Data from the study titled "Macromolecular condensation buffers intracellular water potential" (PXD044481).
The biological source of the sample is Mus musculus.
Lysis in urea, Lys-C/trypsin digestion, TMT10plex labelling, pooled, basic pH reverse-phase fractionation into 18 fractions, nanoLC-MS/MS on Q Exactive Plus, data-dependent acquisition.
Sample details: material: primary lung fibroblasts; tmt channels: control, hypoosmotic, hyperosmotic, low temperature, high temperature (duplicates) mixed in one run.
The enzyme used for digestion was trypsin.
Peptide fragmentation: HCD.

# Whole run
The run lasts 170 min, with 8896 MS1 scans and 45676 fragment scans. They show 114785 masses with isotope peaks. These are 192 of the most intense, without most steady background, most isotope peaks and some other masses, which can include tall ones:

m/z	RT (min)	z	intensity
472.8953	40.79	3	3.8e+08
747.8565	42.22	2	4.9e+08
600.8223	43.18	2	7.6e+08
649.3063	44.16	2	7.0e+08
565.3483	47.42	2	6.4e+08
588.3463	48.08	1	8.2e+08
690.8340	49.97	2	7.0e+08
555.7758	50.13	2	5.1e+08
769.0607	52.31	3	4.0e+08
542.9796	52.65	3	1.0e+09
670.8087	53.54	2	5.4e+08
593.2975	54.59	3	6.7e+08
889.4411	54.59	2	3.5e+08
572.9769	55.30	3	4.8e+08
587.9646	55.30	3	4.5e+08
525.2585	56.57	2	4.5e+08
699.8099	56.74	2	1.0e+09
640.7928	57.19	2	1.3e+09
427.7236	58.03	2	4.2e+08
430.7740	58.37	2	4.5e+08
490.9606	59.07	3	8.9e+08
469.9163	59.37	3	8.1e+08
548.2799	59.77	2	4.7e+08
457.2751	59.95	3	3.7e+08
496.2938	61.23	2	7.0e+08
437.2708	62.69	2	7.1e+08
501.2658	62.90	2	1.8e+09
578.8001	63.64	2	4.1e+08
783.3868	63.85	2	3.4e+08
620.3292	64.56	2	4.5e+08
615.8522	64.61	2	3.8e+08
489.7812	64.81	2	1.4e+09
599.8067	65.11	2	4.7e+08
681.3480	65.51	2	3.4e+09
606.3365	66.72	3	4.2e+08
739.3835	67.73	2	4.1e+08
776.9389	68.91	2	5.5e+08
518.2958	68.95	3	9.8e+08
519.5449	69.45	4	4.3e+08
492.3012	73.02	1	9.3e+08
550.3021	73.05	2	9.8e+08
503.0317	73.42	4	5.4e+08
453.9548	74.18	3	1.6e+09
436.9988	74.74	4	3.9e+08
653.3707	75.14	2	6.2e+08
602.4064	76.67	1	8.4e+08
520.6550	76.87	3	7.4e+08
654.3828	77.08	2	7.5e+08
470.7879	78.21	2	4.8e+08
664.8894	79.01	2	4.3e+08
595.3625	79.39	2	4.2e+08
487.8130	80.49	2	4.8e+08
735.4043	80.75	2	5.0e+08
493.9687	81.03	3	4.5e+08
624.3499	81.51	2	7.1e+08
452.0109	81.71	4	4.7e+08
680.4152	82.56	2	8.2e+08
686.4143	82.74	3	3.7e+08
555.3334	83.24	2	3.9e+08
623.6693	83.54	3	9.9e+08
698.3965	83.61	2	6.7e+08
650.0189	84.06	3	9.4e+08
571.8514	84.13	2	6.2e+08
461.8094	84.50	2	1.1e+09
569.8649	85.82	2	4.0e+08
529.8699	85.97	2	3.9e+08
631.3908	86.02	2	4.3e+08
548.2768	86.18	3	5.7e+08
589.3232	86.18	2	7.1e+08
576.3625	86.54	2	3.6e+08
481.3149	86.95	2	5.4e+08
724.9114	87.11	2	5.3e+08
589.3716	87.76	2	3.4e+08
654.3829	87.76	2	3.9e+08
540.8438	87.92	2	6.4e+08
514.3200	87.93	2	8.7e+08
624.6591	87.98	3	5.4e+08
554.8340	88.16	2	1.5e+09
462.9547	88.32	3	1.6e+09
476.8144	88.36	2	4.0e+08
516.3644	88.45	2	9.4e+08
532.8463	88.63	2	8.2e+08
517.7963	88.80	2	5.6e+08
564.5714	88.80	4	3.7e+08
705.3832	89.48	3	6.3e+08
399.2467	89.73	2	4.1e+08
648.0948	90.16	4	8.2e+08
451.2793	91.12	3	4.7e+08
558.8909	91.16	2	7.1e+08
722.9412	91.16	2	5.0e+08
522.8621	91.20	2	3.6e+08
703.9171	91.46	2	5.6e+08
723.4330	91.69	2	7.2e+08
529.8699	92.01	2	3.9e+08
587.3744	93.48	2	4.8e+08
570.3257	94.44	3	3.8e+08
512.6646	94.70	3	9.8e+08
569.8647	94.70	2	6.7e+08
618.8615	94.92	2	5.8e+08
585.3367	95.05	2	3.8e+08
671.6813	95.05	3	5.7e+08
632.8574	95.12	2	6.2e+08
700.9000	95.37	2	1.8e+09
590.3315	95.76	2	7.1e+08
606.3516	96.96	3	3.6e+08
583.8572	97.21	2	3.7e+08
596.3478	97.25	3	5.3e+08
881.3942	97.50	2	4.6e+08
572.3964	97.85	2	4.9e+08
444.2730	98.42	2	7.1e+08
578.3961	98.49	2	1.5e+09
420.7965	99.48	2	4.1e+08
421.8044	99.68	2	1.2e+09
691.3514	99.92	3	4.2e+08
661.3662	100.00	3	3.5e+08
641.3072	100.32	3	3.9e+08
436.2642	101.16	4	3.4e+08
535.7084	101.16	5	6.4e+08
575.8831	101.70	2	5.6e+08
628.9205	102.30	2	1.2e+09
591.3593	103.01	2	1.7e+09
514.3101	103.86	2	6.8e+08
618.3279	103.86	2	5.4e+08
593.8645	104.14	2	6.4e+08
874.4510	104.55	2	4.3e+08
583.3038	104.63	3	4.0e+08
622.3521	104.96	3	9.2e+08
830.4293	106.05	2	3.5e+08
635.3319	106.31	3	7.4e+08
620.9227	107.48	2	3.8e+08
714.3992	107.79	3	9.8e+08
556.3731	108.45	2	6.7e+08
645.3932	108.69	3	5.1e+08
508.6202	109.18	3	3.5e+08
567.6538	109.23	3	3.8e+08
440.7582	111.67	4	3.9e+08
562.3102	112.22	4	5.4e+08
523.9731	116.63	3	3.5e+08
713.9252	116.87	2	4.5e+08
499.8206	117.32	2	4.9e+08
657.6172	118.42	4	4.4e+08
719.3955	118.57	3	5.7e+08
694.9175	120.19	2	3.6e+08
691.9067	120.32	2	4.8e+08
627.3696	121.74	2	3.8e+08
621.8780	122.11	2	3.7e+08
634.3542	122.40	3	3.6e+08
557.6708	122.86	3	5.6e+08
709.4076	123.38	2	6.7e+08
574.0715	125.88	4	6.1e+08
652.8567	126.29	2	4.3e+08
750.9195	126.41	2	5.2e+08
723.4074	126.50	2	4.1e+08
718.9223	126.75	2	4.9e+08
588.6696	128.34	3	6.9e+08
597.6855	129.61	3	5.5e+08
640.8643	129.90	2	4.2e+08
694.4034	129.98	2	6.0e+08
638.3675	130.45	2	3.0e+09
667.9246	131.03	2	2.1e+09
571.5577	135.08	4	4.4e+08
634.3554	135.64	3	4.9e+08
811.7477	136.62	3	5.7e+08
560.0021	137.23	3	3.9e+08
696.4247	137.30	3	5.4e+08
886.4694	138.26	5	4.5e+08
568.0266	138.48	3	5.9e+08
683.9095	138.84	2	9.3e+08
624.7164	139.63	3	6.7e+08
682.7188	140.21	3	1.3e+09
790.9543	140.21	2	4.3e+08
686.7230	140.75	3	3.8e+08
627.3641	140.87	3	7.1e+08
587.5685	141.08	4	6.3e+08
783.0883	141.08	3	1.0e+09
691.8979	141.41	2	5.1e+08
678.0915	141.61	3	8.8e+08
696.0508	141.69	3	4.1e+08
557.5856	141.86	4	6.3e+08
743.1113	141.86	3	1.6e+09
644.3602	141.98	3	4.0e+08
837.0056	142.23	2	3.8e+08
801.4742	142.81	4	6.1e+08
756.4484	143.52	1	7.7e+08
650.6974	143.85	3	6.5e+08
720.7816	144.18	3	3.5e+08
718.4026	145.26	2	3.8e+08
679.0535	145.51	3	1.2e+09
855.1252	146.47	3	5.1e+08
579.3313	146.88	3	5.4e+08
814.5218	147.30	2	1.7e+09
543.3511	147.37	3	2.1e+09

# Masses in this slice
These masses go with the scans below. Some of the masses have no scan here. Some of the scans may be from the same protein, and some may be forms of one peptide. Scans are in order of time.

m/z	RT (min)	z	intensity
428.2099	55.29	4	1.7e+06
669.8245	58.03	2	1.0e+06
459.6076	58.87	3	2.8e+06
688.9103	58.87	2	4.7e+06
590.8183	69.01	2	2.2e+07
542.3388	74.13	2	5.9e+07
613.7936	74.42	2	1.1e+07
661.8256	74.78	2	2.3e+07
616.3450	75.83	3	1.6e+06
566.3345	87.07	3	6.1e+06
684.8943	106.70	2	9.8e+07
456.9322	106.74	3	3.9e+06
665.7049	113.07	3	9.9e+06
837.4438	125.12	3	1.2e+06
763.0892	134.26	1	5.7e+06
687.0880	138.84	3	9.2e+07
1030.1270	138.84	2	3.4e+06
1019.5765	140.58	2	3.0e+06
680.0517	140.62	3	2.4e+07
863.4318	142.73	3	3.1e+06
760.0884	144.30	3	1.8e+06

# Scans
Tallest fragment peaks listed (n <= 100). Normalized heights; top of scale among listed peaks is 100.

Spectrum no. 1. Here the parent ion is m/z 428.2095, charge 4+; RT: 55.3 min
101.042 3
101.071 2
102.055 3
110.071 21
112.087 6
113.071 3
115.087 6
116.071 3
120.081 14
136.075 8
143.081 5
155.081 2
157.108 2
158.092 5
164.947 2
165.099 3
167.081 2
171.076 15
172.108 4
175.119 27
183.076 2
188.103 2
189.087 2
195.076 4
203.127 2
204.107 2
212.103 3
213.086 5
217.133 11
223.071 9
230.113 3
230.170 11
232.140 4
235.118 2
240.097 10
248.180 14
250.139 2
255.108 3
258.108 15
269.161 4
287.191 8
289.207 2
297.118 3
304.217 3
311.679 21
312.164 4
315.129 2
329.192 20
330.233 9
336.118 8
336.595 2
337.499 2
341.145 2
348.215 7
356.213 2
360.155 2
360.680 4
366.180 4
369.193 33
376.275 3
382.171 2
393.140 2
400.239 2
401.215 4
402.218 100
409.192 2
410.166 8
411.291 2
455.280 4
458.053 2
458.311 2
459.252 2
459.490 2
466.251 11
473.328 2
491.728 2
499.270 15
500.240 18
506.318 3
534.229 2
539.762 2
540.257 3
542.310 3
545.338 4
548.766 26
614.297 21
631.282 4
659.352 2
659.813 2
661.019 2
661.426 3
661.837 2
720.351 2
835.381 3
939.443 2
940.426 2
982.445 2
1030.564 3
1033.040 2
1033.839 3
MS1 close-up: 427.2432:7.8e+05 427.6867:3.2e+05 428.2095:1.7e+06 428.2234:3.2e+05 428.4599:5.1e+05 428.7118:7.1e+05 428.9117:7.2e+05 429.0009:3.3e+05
Assigned peaks: y_1 (175.119), y_2 (232.140), y_3 (329.192), y_3++ (165.099), y_4 (466.251), y_5++ (311.679), y_6++ (369.193), y_8++ (500.240), y_9++ (548.766), y_9+++ (366.180), b_1 (287.191), b_2 (402.218), b_3 (499.270), b_4 (614.297), y_1-H2O (157.108), y_1-NH3 (158.092), y_3-NH3 (312.164), y_6-NH3 (720.351), y_6-NH3++ (360.680), y_7-NH3 (835.381), y_8-NH3 (982.445), y_8-NH3++ (491.728), y_9-H2O++ (539.762), y_9-NH3++ (540.257), PG internal (155.081), DP internal (213.086), HP internal (235.118), DPF internal (360.155), DRH internal (409.192), FDDR internal (534.229), PFDDR internal (631.282), immonium H (110.071), immonium R-NH3 (112.087), immonium F (120.081), tag ion (230.170)
Candidates, best first: {"[TMT6plex]-GDPDPFDDRHPGR": "99%"}

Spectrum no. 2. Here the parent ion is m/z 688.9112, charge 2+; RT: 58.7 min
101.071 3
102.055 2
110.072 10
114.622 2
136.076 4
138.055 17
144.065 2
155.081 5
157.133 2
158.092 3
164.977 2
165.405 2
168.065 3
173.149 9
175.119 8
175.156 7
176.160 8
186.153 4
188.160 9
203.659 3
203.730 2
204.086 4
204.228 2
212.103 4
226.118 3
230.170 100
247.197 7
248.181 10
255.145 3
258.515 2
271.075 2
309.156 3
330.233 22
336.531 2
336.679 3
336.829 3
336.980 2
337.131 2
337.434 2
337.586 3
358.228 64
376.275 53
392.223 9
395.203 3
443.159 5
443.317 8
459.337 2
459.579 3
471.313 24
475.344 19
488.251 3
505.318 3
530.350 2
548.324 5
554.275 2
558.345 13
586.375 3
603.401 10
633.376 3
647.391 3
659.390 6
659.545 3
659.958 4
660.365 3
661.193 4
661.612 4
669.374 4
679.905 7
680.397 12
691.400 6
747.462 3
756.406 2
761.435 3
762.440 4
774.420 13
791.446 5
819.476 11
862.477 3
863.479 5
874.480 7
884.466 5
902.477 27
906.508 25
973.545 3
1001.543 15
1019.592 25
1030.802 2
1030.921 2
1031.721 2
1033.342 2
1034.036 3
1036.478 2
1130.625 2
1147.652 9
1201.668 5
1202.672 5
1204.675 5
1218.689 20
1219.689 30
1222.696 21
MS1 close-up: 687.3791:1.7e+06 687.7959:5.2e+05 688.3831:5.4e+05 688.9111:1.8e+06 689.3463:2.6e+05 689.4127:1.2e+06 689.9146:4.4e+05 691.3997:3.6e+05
Assigned peaks: y_1 (376.275), y_2 (475.344), y_3 (603.401), y_5 (819.476), y_6 (906.508), y_7 (1019.592), b_1 (358.228), b_2 (471.313), b_3 (558.345), b_5 (774.420), b_6 (902.477), b_7 (1001.543), y_3-NH3 (586.375), b_4-H2O (669.374), b_5-H2O (756.406), b_6-H2O (884.466), a_1 (330.233), a_2 (443.317), a_3 (530.350), a_6 (874.480), a_7 (973.545), prec-H2O++ (679.905), prec-NH3++ (680.397), immonium Q (101.071), immonium E (102.055), tag ion (230.170)
Candidates, best first: {"[TMT6plex]-QLSESQVK[TMT6plex]": "99%"}

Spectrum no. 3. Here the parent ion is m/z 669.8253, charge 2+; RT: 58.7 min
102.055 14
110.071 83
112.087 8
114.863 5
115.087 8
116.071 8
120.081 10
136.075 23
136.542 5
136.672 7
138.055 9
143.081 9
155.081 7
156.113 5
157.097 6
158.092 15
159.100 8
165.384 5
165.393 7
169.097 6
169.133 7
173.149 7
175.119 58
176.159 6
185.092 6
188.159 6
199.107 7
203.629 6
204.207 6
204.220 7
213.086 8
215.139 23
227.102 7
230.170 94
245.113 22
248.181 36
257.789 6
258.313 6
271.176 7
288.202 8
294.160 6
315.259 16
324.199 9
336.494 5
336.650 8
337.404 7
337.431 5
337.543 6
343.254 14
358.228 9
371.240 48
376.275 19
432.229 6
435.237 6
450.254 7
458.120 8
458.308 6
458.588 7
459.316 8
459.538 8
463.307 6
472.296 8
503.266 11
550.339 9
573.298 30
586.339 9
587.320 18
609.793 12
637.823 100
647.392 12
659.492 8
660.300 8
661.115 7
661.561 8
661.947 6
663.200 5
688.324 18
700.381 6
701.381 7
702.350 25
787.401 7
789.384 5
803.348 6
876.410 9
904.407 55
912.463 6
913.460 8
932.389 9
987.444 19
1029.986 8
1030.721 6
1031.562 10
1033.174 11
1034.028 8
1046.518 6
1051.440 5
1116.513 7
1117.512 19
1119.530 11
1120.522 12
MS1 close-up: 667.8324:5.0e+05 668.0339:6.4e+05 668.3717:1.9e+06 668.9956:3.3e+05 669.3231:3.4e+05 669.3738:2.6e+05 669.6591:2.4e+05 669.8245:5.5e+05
Assigned peaks: y_1 (175.119), y_2 (288.202), y_3 (435.237), b_1 (343.254), b_2 (472.296), b_3 (587.320), b_4 (702.350), b_5 (789.384), b_6 (904.407), b_7 (1051.440), y_1-NH3 (158.092), y_2-NH3 (271.176), y_3-CH4SO (371.240), y_5-CH4SO (573.298), y_6-CH4SO (688.324), y_7-CH4SO (803.348), y_8-CH4SO (932.389), b_7-CH4SO (987.444), a_1 (315.259), a_6 (876.410), prec-CH4SO++ (637.823), immonium E (102.055), immonium R-NH3 (112.087), tag ion (230.170)
Candidates, best first: {"[TMT6plex]-IEDDSDM[Oxidation]IR": "99%"}

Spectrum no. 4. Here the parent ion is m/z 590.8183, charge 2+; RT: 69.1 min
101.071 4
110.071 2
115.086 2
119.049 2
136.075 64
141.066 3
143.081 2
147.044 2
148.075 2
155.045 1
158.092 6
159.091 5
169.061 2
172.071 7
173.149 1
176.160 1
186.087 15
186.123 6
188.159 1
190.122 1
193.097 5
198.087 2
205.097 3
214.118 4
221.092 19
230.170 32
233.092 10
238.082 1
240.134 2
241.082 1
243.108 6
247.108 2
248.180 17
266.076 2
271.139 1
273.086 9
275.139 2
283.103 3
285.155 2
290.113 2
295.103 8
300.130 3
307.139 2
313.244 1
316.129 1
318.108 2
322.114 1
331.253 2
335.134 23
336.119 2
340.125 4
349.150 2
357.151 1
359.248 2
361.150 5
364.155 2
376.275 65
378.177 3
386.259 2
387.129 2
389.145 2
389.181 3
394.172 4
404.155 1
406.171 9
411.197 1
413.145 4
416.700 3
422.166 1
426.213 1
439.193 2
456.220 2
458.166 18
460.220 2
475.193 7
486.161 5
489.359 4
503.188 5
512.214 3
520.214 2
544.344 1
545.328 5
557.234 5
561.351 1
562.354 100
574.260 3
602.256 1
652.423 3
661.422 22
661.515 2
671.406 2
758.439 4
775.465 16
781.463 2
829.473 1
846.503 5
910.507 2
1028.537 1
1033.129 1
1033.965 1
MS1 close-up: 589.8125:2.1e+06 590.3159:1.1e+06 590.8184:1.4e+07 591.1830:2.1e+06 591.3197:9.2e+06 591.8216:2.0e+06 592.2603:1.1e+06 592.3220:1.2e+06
Assigned peaks: y_1 (376.275), y_2 (562.354), y_3 (661.422), y_4 (775.465), y_5 (846.503), b_2 (221.092), b_3 (335.134), b_4 (406.171), b_5 (520.214), y_1-NH3 (359.248), y_2-H2O (544.344), y_2-NH3 (545.328), y_4-NH3 (758.439), y_5-NH3 (829.473), b_3-NH3 (318.108), b_4-NH3 (389.145), b_5-NH3 (503.188), b_6-NH3 (602.256), a_2 (193.097), a_3 (307.139), a_4 (378.177), NA-CO internal (158.092), GN internal (172.071), NA internal (186.087), NV-CO internal (186.123), NV internal (214.118), GNA internal (243.108), ANV internal (285.155), NAN internal (300.130), GNAN internal (357.151), immonium Y (136.075), immonium W (159.091), tag ion (230.170)
Candidates, best first: {"YGNANVWK[TMT6plex]": "99%"}

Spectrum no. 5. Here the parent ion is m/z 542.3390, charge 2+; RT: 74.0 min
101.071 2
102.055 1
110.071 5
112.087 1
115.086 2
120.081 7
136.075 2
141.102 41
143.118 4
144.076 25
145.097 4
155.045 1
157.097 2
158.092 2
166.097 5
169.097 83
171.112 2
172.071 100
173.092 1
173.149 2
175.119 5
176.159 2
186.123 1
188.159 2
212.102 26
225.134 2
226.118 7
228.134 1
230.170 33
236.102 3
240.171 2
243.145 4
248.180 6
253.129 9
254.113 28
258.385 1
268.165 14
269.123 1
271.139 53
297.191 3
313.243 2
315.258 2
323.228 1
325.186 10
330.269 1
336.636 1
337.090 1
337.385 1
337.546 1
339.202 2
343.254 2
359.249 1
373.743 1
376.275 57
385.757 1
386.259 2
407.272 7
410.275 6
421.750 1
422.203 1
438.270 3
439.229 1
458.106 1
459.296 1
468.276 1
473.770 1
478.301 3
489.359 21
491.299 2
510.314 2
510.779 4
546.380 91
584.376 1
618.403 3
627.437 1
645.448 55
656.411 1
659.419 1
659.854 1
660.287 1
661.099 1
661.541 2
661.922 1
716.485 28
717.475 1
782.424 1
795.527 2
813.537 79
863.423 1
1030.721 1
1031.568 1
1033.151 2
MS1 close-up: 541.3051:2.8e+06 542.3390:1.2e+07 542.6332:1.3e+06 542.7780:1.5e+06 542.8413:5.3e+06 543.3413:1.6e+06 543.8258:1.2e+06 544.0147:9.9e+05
Assigned peaks: y_1 (376.275), y_2 (489.359), y_3 (546.380), y_4 (645.448), y_4++ (323.228), y_5 (716.485), y_6 (813.537), y_6++ (407.272), b_2 (172.071), b_3 (271.139), b_5 (439.229), y_1-NH3 (359.249), y_4-H2O (627.437), b_2-NH3 (155.045), b_3-H2O (253.129), b_3-NH3 (254.113), b_5-NH3 (422.203), a_2 (144.076), a_3 (243.145), PA-CO internal (141.102), AV-CO internal (143.118), GV internal (157.097), PA internal (169.097), AV internal (171.112), AVG internal (228.134), VPA internal (268.165), GVPA internal (325.186), PAVGL internal (438.270), tag ion (230.170)
Candidates, best first: {"NGVPAVGLK[TMT6plex]": "99%"}

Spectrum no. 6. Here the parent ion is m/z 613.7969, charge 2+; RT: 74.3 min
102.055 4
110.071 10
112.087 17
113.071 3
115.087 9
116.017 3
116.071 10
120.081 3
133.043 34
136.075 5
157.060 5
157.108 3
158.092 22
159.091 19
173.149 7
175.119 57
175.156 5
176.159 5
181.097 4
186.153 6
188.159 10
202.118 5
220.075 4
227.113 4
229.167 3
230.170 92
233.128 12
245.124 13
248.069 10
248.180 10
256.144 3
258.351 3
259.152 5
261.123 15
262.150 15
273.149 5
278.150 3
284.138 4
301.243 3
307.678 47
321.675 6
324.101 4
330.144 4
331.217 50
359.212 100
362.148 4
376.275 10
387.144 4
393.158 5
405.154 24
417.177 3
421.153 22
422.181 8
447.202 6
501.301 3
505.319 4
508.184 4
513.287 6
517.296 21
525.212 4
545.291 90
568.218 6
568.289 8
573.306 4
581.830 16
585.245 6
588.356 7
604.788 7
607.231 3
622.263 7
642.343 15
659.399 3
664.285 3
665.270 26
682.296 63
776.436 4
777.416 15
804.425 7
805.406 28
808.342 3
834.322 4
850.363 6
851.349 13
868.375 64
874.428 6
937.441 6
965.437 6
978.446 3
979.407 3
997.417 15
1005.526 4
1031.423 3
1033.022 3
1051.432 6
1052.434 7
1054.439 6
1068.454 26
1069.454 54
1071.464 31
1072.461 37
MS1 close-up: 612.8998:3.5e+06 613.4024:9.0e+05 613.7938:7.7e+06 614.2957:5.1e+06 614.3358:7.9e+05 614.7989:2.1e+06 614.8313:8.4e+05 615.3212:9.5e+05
Assigned peaks: y_1 (175.119), y_2 (262.150), y_3 (422.181), y_4 (585.245), y_5 (682.296), y_6 (868.375), b_1 (359.212), b_2 (545.291), b_3 (642.343), b_4 (805.406), b_5 (965.437), y_1-H2O (157.108), y_1-NH3 (158.092), y_2-NH3 (245.124), y_3-NH3 (405.154), y_4-NH3 (568.218), y_5-H2O (664.285), y_5-NH3 (665.270), y_6-H2O (850.363), y_6-NH3 (851.349), a_1 (331.217), a_2 (517.296), a_4 (777.416), a_5 (937.441), prec-H2O++ (604.788), C[Carbamidomethyl]S-CO internal (220.075), PY-CO internal (233.128), C[Carbamidomethyl]S internal (248.069), WP-CO internal (256.144), PY internal (261.123), WP internal (284.138), YC[Carbamidomethyl] internal (324.101), PYC[Carbamidomethyl] internal (421.153), WPY internal (447.202), PYC[Carbamidomethyl]S internal (508.184), WPYC[Carbamidomethyl] internal (607.231), immonium E (102.055), immonium R-NH3 (112.087), immonium C(cam) (133.043), immonium Y (136.075), immonium W (159.091), tag ion (230.170)
Candidates, best first: {"[TMT6plex]-EWPYC[Carbamidomethyl]SR": "99%"}

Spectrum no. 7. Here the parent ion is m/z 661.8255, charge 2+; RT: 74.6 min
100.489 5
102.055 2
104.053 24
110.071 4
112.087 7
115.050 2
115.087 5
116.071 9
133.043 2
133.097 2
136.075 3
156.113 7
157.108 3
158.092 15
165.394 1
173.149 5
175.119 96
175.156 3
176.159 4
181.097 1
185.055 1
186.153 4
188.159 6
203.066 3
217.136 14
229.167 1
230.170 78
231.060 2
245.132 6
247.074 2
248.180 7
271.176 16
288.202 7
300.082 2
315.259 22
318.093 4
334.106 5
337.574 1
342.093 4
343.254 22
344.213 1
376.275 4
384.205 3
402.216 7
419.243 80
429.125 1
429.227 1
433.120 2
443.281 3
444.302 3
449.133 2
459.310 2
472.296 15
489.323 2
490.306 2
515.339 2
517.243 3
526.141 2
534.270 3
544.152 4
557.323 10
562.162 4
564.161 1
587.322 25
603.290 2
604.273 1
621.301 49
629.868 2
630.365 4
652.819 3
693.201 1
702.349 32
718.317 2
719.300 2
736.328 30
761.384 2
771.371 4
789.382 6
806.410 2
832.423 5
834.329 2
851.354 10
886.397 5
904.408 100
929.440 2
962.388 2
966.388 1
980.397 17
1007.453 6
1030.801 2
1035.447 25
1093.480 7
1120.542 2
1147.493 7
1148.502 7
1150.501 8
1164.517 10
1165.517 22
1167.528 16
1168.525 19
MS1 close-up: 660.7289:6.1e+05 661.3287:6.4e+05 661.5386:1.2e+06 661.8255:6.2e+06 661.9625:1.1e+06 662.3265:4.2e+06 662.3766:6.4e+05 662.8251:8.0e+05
Against scan 3, this peptide measures about 16.00 Da lighter. The peaks in common include scan 3's b_1, b_2, b_3, b_4, b_5, b_6, y_1 and y_2. Shifted by that mass: that scan's b_7 to 1035.447, y_3 to 419.243.
Assigned peaks: y_1 (175.119), y_2 (288.202), y_3 (419.243), y_4 (534.270), y_5 (621.301), y_6 (736.328), y_7 (851.354), y_8 (980.397), b_1 (343.254), b_2 (472.296), b_3 (587.322), b_4 (702.349), b_5 (789.382), b_6 (904.408), b_7 (1035.447), y_1-H2O (157.108), y_1-NH3 (158.092), y_2-NH3 (271.176), y_3-NH3 (402.216), y_4-NH3 (517.243), y_5-H2O (603.290), y_5-NH3 (604.273), y_6-H2O (718.317), y_6-NH3 (719.300), y_7-NH3 (834.329), y_8-H2O (962.388), b_5-H2O (771.371), b_6-H2O (886.397), a_1 (315.259), a_2 (444.302), a_5 (761.384), a_7 (1007.453), prec-H2O++ (652.819), DS-H2O internal (185.055), DS internal (203.066), MI-CO internal (217.136), DD internal (231.060), MI internal (245.132), DM internal (247.074), DDS-H2O internal (300.082), DDS internal (318.093), SDM internal (334.106), DDSD internal (433.120), DSDM internal (449.133), immonium E (102.055), immonium M (104.053), immonium R-NH3 (112.087), tag ion (230.170)
Candidates, best first: {"[TMT6plex]-IEDDSDMIR": "99%"}

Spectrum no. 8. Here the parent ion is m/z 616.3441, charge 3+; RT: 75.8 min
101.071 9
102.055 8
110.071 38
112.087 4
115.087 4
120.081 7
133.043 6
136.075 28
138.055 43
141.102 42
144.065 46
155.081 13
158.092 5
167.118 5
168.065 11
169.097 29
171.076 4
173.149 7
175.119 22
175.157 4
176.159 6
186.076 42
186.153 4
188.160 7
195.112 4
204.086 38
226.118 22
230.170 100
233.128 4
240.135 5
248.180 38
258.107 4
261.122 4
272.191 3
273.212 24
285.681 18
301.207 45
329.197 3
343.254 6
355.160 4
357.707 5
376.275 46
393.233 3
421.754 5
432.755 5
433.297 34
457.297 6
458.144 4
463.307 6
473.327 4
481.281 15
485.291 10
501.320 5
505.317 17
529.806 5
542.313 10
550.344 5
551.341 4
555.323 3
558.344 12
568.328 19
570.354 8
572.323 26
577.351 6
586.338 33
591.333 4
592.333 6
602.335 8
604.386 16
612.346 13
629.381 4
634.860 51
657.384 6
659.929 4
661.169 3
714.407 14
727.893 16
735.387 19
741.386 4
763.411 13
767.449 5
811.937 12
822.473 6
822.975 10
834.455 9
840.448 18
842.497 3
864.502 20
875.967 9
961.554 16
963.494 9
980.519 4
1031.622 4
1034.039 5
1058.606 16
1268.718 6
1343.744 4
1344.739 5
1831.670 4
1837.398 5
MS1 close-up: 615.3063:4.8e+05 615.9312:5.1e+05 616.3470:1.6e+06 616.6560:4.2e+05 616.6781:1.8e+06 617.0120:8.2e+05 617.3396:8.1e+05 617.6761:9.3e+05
Assigned peaks: y_1 (376.275), y_2 (505.317), y_3 (604.386), y_4 (767.449), y_5 (864.502), y_5++ (432.755), y_6 (961.554), y_6++ (481.281), y_7 (1058.606), y_7++ (529.806), y_10 (1343.744), b_1 (301.207), b_3 (485.291), b_4 (586.338), b_4-H2O (568.328), a_1 (273.212), a_3 (457.297), a_4 (558.344), ox HexNAc fragment (138.055), ox HexNAc fragment (144.065), ox HexNAc-2H2O (168.065), ox HexNAc-H2O (186.076), ox HexNAc (204.086), Y0++ (822.473), immonium E (102.055), immonium Y (136.075), tag ion (230.170), Y0++ isotope (822.975), y_10 isotope (1344.739)
Candidates, best first: {"[TMT6plex]-APSTPPPYVEK[TMT6plex] + O-linked sugar of composition HexNAc1 (+203.079 Da) (site open)": "90%"}

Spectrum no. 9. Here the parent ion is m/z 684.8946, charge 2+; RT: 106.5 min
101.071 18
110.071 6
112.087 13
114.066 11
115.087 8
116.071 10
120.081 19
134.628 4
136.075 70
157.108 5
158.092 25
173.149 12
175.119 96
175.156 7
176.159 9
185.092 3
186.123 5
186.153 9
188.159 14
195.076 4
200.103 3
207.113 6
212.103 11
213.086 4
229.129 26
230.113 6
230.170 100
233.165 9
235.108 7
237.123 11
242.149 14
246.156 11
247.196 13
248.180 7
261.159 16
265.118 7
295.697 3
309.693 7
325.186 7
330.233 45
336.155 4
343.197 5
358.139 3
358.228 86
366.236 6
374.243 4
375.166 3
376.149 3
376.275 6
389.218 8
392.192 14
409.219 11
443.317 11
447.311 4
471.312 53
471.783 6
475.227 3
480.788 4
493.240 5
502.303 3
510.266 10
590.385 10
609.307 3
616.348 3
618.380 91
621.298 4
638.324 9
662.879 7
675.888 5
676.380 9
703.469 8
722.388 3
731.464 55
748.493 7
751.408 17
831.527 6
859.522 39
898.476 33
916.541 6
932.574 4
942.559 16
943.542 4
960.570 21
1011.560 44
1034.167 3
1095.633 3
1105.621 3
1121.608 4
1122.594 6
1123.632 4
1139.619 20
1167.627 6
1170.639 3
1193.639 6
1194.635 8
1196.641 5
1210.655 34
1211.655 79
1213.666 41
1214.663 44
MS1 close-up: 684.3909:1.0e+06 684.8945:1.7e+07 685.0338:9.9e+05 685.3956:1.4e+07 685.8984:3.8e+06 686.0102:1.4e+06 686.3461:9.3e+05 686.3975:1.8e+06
Assigned peaks: y_1 (175.119), y_2 (246.156), y_3 (409.219), y_4 (510.266), y_5 (638.324), y_6 (751.408), y_7 (898.476), y_8 (1011.560), b_1 (358.228), b_2 (471.312), b_3 (618.380), b_4 (731.464), b_5 (859.522), b_6 (960.570), b_7 (1123.632), y_1-H2O (157.108), y_1-NH3 (158.092), y_2-NH3 (229.129), y_3-NH3 (392.192), y_4-NH3 (493.240), y_5-NH3 (621.298), b_6-H2O (942.559), b_6-NH3 (943.542), b_7-H2O (1105.621), a_1 (330.233), a_2 (443.317), a_3 (590.385), a_4 (703.469), a_5 (831.527), a_6 (932.574), a_7 (1095.633), prec-H2O++ (675.888), prec-NH3++ (676.380), YA-CO internal (207.113), QT-H2O internal (212.103), QT internal (230.113), LF-CO internal (233.165), YA internal (235.108), TY-CO internal (237.123), LQ internal (242.149), LF internal (261.159), TY internal (265.118), LQT-H2O internal (325.186), TYA internal (336.155), LQT internal (343.197), LFL internal (374.243), FLQ internal (389.218), LFLQ internal (502.303), immonium Q (101.071), immonium R-NH3 (112.087), immonium F (120.081), immonium Y (136.075), tag ion (230.170)
Candidates, best first: {"[TMT6plex]-QLFLQTYAR": "99%"}

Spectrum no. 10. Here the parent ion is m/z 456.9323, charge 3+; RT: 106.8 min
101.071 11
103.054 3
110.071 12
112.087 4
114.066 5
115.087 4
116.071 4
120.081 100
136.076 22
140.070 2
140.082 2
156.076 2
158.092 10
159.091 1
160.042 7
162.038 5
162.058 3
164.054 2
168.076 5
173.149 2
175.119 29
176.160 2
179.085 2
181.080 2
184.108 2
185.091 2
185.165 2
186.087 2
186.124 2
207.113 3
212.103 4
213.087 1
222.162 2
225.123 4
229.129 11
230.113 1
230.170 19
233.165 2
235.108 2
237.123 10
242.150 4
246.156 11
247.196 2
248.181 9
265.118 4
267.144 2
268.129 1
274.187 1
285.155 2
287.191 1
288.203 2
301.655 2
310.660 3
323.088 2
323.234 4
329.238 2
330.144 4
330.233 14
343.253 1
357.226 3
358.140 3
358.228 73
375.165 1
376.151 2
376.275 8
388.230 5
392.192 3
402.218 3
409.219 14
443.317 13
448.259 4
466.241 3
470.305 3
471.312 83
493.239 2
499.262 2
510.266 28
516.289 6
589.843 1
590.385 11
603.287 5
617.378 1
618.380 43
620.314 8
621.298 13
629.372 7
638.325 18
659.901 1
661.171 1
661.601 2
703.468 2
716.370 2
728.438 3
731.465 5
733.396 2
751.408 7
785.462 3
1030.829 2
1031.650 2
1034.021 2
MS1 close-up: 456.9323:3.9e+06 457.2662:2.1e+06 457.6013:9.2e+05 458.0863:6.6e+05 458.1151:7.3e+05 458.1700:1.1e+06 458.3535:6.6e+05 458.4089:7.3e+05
The same neutral mass as scan 9, at another charge and at about the same time. The peaks in common include that scan's b_3, b_4, y_1, y_2, y_3, y_4, y_5 and y_6.
Assigned peaks: y_1 (175.119), y_2 (246.156), y_3 (409.219), y_4 (510.266), y_5 (638.325), y_6 (751.408), b_1 (358.228), b_2 (471.312), b_3 (618.380), b_4 (731.465), y_1-NH3 (158.092), y_2-NH3 (229.129), y_3-NH3 (392.192), y_4-NH3 (493.239), y_5-H2O (620.314), y_5-NH3 (621.298), y_5-H2O++ (310.660), y_6-H2O (733.396), a_1 (330.233), a_2 (443.317), a_3 (590.385), a_4 (703.468), YA-CO internal (207.113), QT-H2O internal (212.103), QT internal (230.113), YA internal (235.108), TY-CO internal (237.123), LQ internal (242.150), TY internal (265.118), immonium Q (101.071), immonium R-NH3 (112.087), immonium F (120.081), immonium Y (136.076), tag ion (230.170)
Candidates, best first: {"[TMT6plex]-QLFLQTYAR": "99%"}

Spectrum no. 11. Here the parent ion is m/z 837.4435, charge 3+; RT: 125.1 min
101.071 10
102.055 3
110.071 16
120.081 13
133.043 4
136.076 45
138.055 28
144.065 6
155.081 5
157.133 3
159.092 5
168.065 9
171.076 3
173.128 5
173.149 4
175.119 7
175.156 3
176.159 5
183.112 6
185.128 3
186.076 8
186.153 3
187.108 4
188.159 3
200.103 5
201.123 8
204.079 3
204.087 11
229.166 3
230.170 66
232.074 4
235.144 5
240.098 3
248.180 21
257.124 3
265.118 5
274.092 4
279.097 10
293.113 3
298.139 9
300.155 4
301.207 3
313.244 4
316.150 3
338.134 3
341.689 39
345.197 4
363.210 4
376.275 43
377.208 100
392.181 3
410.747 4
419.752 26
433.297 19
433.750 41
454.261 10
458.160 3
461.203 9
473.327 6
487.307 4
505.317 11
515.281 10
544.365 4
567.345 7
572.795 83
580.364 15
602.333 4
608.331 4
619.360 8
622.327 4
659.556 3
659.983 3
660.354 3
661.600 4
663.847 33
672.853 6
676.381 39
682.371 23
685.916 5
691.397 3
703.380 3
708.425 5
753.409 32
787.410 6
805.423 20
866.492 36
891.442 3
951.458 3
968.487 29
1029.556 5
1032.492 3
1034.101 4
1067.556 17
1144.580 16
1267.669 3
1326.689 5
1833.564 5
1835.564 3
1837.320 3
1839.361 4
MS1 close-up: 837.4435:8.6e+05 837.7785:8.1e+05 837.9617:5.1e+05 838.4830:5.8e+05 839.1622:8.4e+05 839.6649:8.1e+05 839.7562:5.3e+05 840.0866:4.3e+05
Assigned peaks: y_1 (376.275), y_2 (505.317), y_3 (619.360), y_4 (676.381), y_5 (805.423), y_6 (968.487), y_7 (1067.556), y_9 (1267.669), b_2 (454.261), b_3 (567.345), b_4 (682.371), b_4++ (341.689), b_5 (753.409), b_5++ (377.208), b_6 (866.492), b_6++ (433.750), b_7 (1029.556), b_7++ (515.281), b_8 (1144.580), b_8++ (572.795), b_9++ (622.327), b_10++ (672.853), y_2-H2O (487.307), y_3-NH3 (602.333), y_5-H2O (787.410), y_6-NH3 (951.458), b_10-H2O (1326.689), b_10-H2O++ (663.847), AI-CO internal (157.133), VT-CO internal (173.128), VT-H2O internal (183.112), AI internal (185.128), VT internal (201.123), YE-CO internal (265.118), YD internal (279.097), YE internal (293.113), DVT-H2O internal (298.139), LDA internal (300.155), DVT internal (316.150), IYD internal (392.181), immonium E (102.055), immonium H (110.071), immonium Y (136.076), tag ion (230.170)
Candidates, best first: {"[TMT6plex]-SHLDAIYDVTVVYEGNEK[TMT6plex]": "99%"}

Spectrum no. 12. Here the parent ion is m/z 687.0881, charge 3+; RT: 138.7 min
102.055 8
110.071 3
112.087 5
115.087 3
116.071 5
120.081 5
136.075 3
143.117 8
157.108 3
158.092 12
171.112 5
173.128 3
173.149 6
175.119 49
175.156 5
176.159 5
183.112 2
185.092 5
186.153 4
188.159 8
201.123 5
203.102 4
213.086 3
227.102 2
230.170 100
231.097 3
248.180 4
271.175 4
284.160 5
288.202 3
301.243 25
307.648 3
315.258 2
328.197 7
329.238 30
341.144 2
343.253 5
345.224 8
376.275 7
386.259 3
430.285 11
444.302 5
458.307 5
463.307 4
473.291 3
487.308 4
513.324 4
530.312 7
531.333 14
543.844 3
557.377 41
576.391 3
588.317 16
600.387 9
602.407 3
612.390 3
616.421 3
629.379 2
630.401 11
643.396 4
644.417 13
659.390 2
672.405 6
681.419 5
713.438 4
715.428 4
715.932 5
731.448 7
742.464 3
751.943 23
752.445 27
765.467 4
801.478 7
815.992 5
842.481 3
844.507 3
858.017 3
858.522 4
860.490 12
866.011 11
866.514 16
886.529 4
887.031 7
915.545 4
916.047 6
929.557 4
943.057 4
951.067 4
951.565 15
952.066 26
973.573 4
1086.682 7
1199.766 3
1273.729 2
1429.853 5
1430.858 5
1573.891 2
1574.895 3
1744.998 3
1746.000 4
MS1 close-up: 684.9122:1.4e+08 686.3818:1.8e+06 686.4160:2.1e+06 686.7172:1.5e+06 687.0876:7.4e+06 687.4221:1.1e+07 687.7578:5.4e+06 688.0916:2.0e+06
Assigned peaks: y_1 (175.119), y_2 (288.202), y_3 (345.224), y_4 (458.307), y_5 (557.377), y_6 (672.405), y_8 (1086.682), y_8++ (543.844), y_9 (1199.766), y_9++ (600.387), y_11 (1429.853), y_11++ (715.428), y_14++ (866.011), b_1 (329.238), b_2 (430.285), b_3 (531.333), b_4 (630.401), b_5 (731.448), b_6 (860.490), b_7 (973.573), b_10++ (751.943), b_11++ (801.478), b_12++ (858.017), b_13++ (886.529), y_1-H2O (157.108), y_1-NH3 (158.092), y_2-NH3 (271.175), y_3-NH3 (328.197), b_3-H2O (513.324), b_4-H2O (612.390), b_5-H2O (713.438), b_6-H2O (842.481), a_1 (301.243), a_4 (602.407), IG-CO internal (143.117), IG internal (171.112), TV-CO internal (173.128), TV-H2O internal (183.112), TT-H2O internal (185.092), TV internal (201.123), TT internal (203.102), TE-H2O internal (213.086), TE internal (231.097), K[TMT6plex]D internal (473.291), GK[TMT6plex]D internal (530.312), GK[TMT6plex]DV internal (629.379), IGK[TMT6plex]D internal (643.396), immonium E (102.055), immonium R-NH3 (112.087), tag ion (230.170), y_11++ isotope (715.932), b_10++ isotope (752.445), b_12++ isotope (858.522), y_14++ isotope (866.514), b_13++ isotope (887.031), y_11 isotope (1430.858)
Candidates, best first: {"[TMT6plex]-VTTVTEIGK[TMT6plex]DVIGLR": "99%"}

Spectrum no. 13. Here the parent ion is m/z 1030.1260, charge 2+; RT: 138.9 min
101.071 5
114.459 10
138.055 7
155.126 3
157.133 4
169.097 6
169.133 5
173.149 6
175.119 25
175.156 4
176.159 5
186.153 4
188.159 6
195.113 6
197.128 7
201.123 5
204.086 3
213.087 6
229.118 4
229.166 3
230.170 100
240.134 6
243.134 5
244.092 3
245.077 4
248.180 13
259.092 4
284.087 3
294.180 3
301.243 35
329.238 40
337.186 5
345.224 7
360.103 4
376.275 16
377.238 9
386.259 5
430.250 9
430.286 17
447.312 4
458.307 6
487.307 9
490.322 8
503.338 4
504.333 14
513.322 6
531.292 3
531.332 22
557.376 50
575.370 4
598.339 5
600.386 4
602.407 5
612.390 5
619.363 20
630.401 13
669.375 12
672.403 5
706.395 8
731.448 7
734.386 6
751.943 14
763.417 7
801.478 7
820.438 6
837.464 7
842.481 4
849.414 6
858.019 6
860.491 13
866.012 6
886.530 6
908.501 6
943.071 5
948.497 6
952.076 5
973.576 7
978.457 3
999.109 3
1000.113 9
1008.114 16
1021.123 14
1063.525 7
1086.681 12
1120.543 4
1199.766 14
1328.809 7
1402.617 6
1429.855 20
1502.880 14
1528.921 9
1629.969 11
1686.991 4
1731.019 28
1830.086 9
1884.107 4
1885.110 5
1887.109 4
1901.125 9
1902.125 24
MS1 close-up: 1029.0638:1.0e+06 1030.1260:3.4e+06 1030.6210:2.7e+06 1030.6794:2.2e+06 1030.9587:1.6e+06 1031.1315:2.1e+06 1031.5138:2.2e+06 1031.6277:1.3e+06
The same neutral mass as scan 12, in a different charge state and at about the same time. Shared peaks include that scan's y_4, y_5, y_6, y_8, y_9, y_9++, y_11 and y_14++.
Assigned peaks: y_1 (175.119), y_3 (345.224), y_4 (458.307), y_5 (557.376), y_6 (672.403), y_8 (1086.681), y_9 (1199.766), y_9++ (600.386), y_10 (1328.809), y_11 (1429.855), y_12 (1528.921), y_13 (1629.969), y_14 (1731.019), y_14++ (866.012), b_1 (329.238), b_2 (430.286), b_3 (531.332), b_4 (630.401), b_5 (731.448), b_6 (860.491), b_7 (973.576), b_10 (1502.880), b_10++ (751.943), b_11++ (801.478), b_12++ (858.019), b_13++ (886.530), b_14++ (943.071), b_3-H2O (513.322), b_4-H2O (612.390), b_6-H2O (842.481), a_1 (301.243), a_3 (503.338), a_4 (602.407), prec-H2O++ (1021.123), TV internal (201.123), EI internal (243.134), tag ion (230.170)
Candidates, best first: {"[TMT6plex]-VTTVTEIGK[TMT6plex]DVIGLR": "99%"}

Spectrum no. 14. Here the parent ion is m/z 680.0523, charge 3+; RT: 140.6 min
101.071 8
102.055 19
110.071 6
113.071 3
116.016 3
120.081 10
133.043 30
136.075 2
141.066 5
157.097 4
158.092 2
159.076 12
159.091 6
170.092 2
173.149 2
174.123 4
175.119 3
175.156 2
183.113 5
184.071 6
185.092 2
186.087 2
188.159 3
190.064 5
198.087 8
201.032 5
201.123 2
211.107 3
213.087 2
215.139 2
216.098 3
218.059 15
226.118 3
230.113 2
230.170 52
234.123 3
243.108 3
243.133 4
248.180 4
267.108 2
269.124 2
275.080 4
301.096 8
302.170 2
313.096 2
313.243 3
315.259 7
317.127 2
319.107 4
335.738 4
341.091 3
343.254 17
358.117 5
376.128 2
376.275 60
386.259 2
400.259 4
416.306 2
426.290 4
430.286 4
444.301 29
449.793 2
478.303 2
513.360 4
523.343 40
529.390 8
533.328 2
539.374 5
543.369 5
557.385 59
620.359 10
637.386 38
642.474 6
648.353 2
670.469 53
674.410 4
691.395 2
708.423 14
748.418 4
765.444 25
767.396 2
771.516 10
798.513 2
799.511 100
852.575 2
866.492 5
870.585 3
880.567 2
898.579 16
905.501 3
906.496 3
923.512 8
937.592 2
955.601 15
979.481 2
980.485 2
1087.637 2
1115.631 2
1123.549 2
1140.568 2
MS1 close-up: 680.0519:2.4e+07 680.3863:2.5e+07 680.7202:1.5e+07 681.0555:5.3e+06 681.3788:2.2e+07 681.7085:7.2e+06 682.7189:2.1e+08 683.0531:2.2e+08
Assigned peaks: y_1 (376.275), y_2 (523.343), y_3 (637.386), y_4 (708.423), y_5 (765.444), y_6 (866.492), y_7 (923.512), y_9 (1140.568), b_1 (343.254), b_2 (444.301), b_3 (557.385), b_4 (670.469), b_5 (799.511), b_6 (898.579), b_7 (955.601), b_8 (1115.631), y_3-NH3 (620.359), y_4-NH3 (691.395), y_5-NH3 (748.418), y_7-H2O (905.501), b_2-H2O (426.290), b_3-H2O (539.374), b_6-H2O (880.567), b_7-H2O (937.592), a_1 (315.259), a_2 (416.306), a_3 (529.390), a_4 (642.474), a_5 (771.516), a_6 (870.585), a_8 (1087.637), GT-H2O internal (141.066), VG internal (157.097), AN-CO internal (158.092), GT internal (159.076), AN internal (186.087), GC[Carbamidomethyl]-CO internal (190.064), GTG-H2O internal (198.087), TL internal (215.139), GTG internal (216.098), GC[Carbamidomethyl] internal (218.059), TGA internal (230.113), GAN internal (243.108), LE internal (243.133), GC[Carbamidomethyl]G internal (275.080), C[Carbamidomethyl]GT-H2O internal (301.096), VGC[Carbamidomethyl] internal (317.127), C[Carbamidomethyl]GT internal (319.107), GC[Carbamidomethyl]GT internal (376.128), immonium E (102.055), immonium F (120.081), immonium C(cam) (133.043), tag ion (230.170)
Candidates, best first: {"[TMT6plex]-LTLLEVGC[Carbamidomethyl]GTGANFK[TMT6plex]": "99%"}

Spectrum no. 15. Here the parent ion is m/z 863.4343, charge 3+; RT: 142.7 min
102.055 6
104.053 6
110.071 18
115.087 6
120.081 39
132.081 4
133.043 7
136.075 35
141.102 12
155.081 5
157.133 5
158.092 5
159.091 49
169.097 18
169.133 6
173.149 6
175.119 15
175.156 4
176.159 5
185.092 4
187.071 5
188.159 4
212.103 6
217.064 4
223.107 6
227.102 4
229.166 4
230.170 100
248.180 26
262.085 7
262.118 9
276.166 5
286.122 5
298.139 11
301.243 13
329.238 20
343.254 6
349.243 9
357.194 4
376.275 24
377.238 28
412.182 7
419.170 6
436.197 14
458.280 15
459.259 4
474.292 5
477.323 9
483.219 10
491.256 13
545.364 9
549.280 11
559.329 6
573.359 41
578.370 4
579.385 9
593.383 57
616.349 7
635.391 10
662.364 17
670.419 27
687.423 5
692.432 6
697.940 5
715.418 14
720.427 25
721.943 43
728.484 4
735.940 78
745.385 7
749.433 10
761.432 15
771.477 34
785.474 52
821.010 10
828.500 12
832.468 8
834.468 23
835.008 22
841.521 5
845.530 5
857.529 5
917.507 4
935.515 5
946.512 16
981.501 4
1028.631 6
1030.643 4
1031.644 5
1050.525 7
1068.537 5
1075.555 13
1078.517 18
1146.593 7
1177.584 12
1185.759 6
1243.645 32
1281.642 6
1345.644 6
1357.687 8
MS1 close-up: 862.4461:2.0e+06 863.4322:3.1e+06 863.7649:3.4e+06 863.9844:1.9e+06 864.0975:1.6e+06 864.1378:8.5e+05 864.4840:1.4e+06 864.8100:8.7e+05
Assigned peaks: y_1 (175.119), y_2 (276.166), y_3 (436.197), y_4 (549.280), y_5 (662.364), y_6 (761.432), y_7 (832.468), y_8 (946.512), y_9 (1075.555), y_10 (1146.593), y_11 (1243.645), y_12 (1357.687), b_1 (377.238), b_2 (474.292), b_3 (573.359), b_4 (720.427), b_5 (834.468), b_6 (981.501), b_7 (1068.537), b_9 (1345.644), y_1-NH3 (158.092), y_3-NH3 (419.170), b_6-CH4SO (917.507), b_7-H2O (1050.525), b_9-CH4SO (1281.642), a_1 (349.243), a_3 (545.364), a_4 (692.432), PAE internal (298.139), NPAE internal (412.182), PAENA internal (483.219), immonium E (102.055), immonium M (104.053), immonium F (120.081), immonium C(cam) (133.043), immonium Y (136.075), tag ion (230.170)
Candidates, best first: {"[TMT6plex]-FPVFNM[Oxidation]SYNPAENAVLLC[Carbamidomethyl]TR": "99%"}

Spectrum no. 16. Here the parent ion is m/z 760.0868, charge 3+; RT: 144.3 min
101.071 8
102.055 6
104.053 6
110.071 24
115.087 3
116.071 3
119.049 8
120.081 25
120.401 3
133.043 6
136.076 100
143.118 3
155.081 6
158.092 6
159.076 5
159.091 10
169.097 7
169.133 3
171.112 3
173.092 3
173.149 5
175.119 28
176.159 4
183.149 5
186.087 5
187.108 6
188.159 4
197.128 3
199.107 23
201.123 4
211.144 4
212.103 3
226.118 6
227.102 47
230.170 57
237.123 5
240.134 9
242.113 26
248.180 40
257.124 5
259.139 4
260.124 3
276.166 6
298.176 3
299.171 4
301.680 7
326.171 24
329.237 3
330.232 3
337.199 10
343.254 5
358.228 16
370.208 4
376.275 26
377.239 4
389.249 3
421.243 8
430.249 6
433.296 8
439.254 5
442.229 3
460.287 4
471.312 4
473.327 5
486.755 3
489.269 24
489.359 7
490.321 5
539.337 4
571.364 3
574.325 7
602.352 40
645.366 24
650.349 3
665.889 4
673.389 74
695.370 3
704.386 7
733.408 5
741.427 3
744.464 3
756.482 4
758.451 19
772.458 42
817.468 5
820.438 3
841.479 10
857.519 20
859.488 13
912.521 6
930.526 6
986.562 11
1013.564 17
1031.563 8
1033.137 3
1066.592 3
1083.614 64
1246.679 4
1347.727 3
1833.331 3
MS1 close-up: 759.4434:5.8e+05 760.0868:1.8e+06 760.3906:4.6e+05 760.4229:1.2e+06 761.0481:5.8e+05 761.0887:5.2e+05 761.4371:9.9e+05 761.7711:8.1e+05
Assigned peaks: y_1 (175.119), y_2 (276.166), y_3 (389.249), y_4 (460.287), y_5 (574.325), y_6 (645.366), y_7 (758.451), y_8 (857.519), y_9 (986.562), y_10 (1083.614), y_11 (1246.679), y_12 (1347.727), b_1 (358.228), b_2 (489.269), b_3 (602.352), b_4 (673.389), b_5 (772.458), b_6 (859.488), b_7 (930.526), y_1-NH3 (158.092), y_2-NH3 (259.139), y_7-NH3 (741.427), y_10-NH3 (1066.592), b_6-H2O (841.479), b_7-H2O (912.521), b_8-H2O (1013.564), a_1 (330.232), a_5 (744.464), AV-CO internal (143.118), AT-H2O internal (155.081), SA internal (159.076), VS-H2O internal (169.097), AV internal (171.112), AT internal (173.092), AN internal (186.087), VS internal (187.108), PE-CO internal (199.107), PE internal (227.102), SAT-H2O internal (242.113), ANA internal (257.124), SAT internal (260.124), LAN internal (299.171), PEV internal (326.171), LANA internal (370.208), PEVL internal (439.254), immonium Q (101.071), immonium E (102.055), immonium M (104.053), immonium Y (136.076), tag ion (230.170)
Candidates, best first: {"[TMT6plex]-QMLAVSATYPEVLANALTR with an M+1 precursor": "99%"}

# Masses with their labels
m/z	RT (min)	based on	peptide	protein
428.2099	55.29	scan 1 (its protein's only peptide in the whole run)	[TMT6plex]-GDPDPFDDRHPGR	Dcaf1 (rests on one peptide)
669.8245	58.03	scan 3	[TMT6plex]-IEDDSDM[Oxidation]IR	Stxbp3
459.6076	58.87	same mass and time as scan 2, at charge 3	[TMT6plex]-QLSESQVK[TMT6plex]	Ppp2ca
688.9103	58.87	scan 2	[TMT6plex]-QLSESQVK[TMT6plex]	Ppp2ca
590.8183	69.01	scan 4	YGNANVWK[TMT6plex]	Ppp2ca (or a close relative)
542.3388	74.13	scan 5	NGVPAVGLK[TMT6plex]	Copa
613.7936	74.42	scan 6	[TMT6plex]-EWPYC[Carbamidomethyl]SR	Stxbp3
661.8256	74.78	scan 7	[TMT6plex]-IEDDSDMIR	Stxbp3
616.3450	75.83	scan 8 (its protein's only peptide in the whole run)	[TMT6plex]-APSTPPPYVEK[TMT6plex] and O-linked sugar of composition HexNAc1 (+203.079 Da), position not fixed by the fragments	Brip1os (rests on one peptide)
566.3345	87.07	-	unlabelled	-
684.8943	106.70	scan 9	[TMT6plex]-QLFLQTYAR	Copa
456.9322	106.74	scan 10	[TMT6plex]-QLFLQTYAR	Copa
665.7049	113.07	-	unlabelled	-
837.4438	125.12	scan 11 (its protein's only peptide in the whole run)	[TMT6plex]-SHLDAIYDVTVVYEGNEK[TMT6plex]	Agpat5 (rests on one peptide)
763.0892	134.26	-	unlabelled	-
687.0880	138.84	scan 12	[TMT6plex]-VTTVTEIGK[TMT6plex]DVIGLR	Copa
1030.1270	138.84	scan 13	[TMT6plex]-VTTVTEIGK[TMT6plex]DVIGLR	Copa
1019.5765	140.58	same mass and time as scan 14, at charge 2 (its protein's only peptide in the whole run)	[TMT6plex]-LTLLEVGC[Carbamidomethyl]GTGANFK[TMT6plex]	Methig1 (rests on one peptide)
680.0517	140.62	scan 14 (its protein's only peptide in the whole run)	[TMT6plex]-LTLLEVGC[Carbamidomethyl]GTGANFK[TMT6plex]	Methig1 (rests on one peptide)
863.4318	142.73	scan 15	[TMT6plex]-FPVFNM[Oxidation]SYNPAENAVLLC[Carbamidomethyl]TR	Copa
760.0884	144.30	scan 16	[TMT6plex]-QMLAVSATYPEVLANALTR with an M+1 precursor	Ddx20

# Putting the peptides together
- Scans 2 and 4: 2 peptides of Serine/threonine-protein phosphatase 2A catalytic subunit alpha isoform (Ppp2ca, P63330). These scans cover residues 22-29 and 137-144 of its 309 residues. 1 of the peptides could also come from a close relative.
- Scans 3, 6 and 7: 2 peptides of Syntaxin-binding protein 3 (Stxbp3, Q60770). These scans cover residues 432-440 and 494-500 of its 592 residues.
- Scans 5, 9, 10, 12, 13 and 15: 4 peptides of Coatomer subunit alpha (Copa, Q8CIE6). These scans cover residues 363-382, 957-965, 994-1002 and 1203-1217 of its 1224 residues.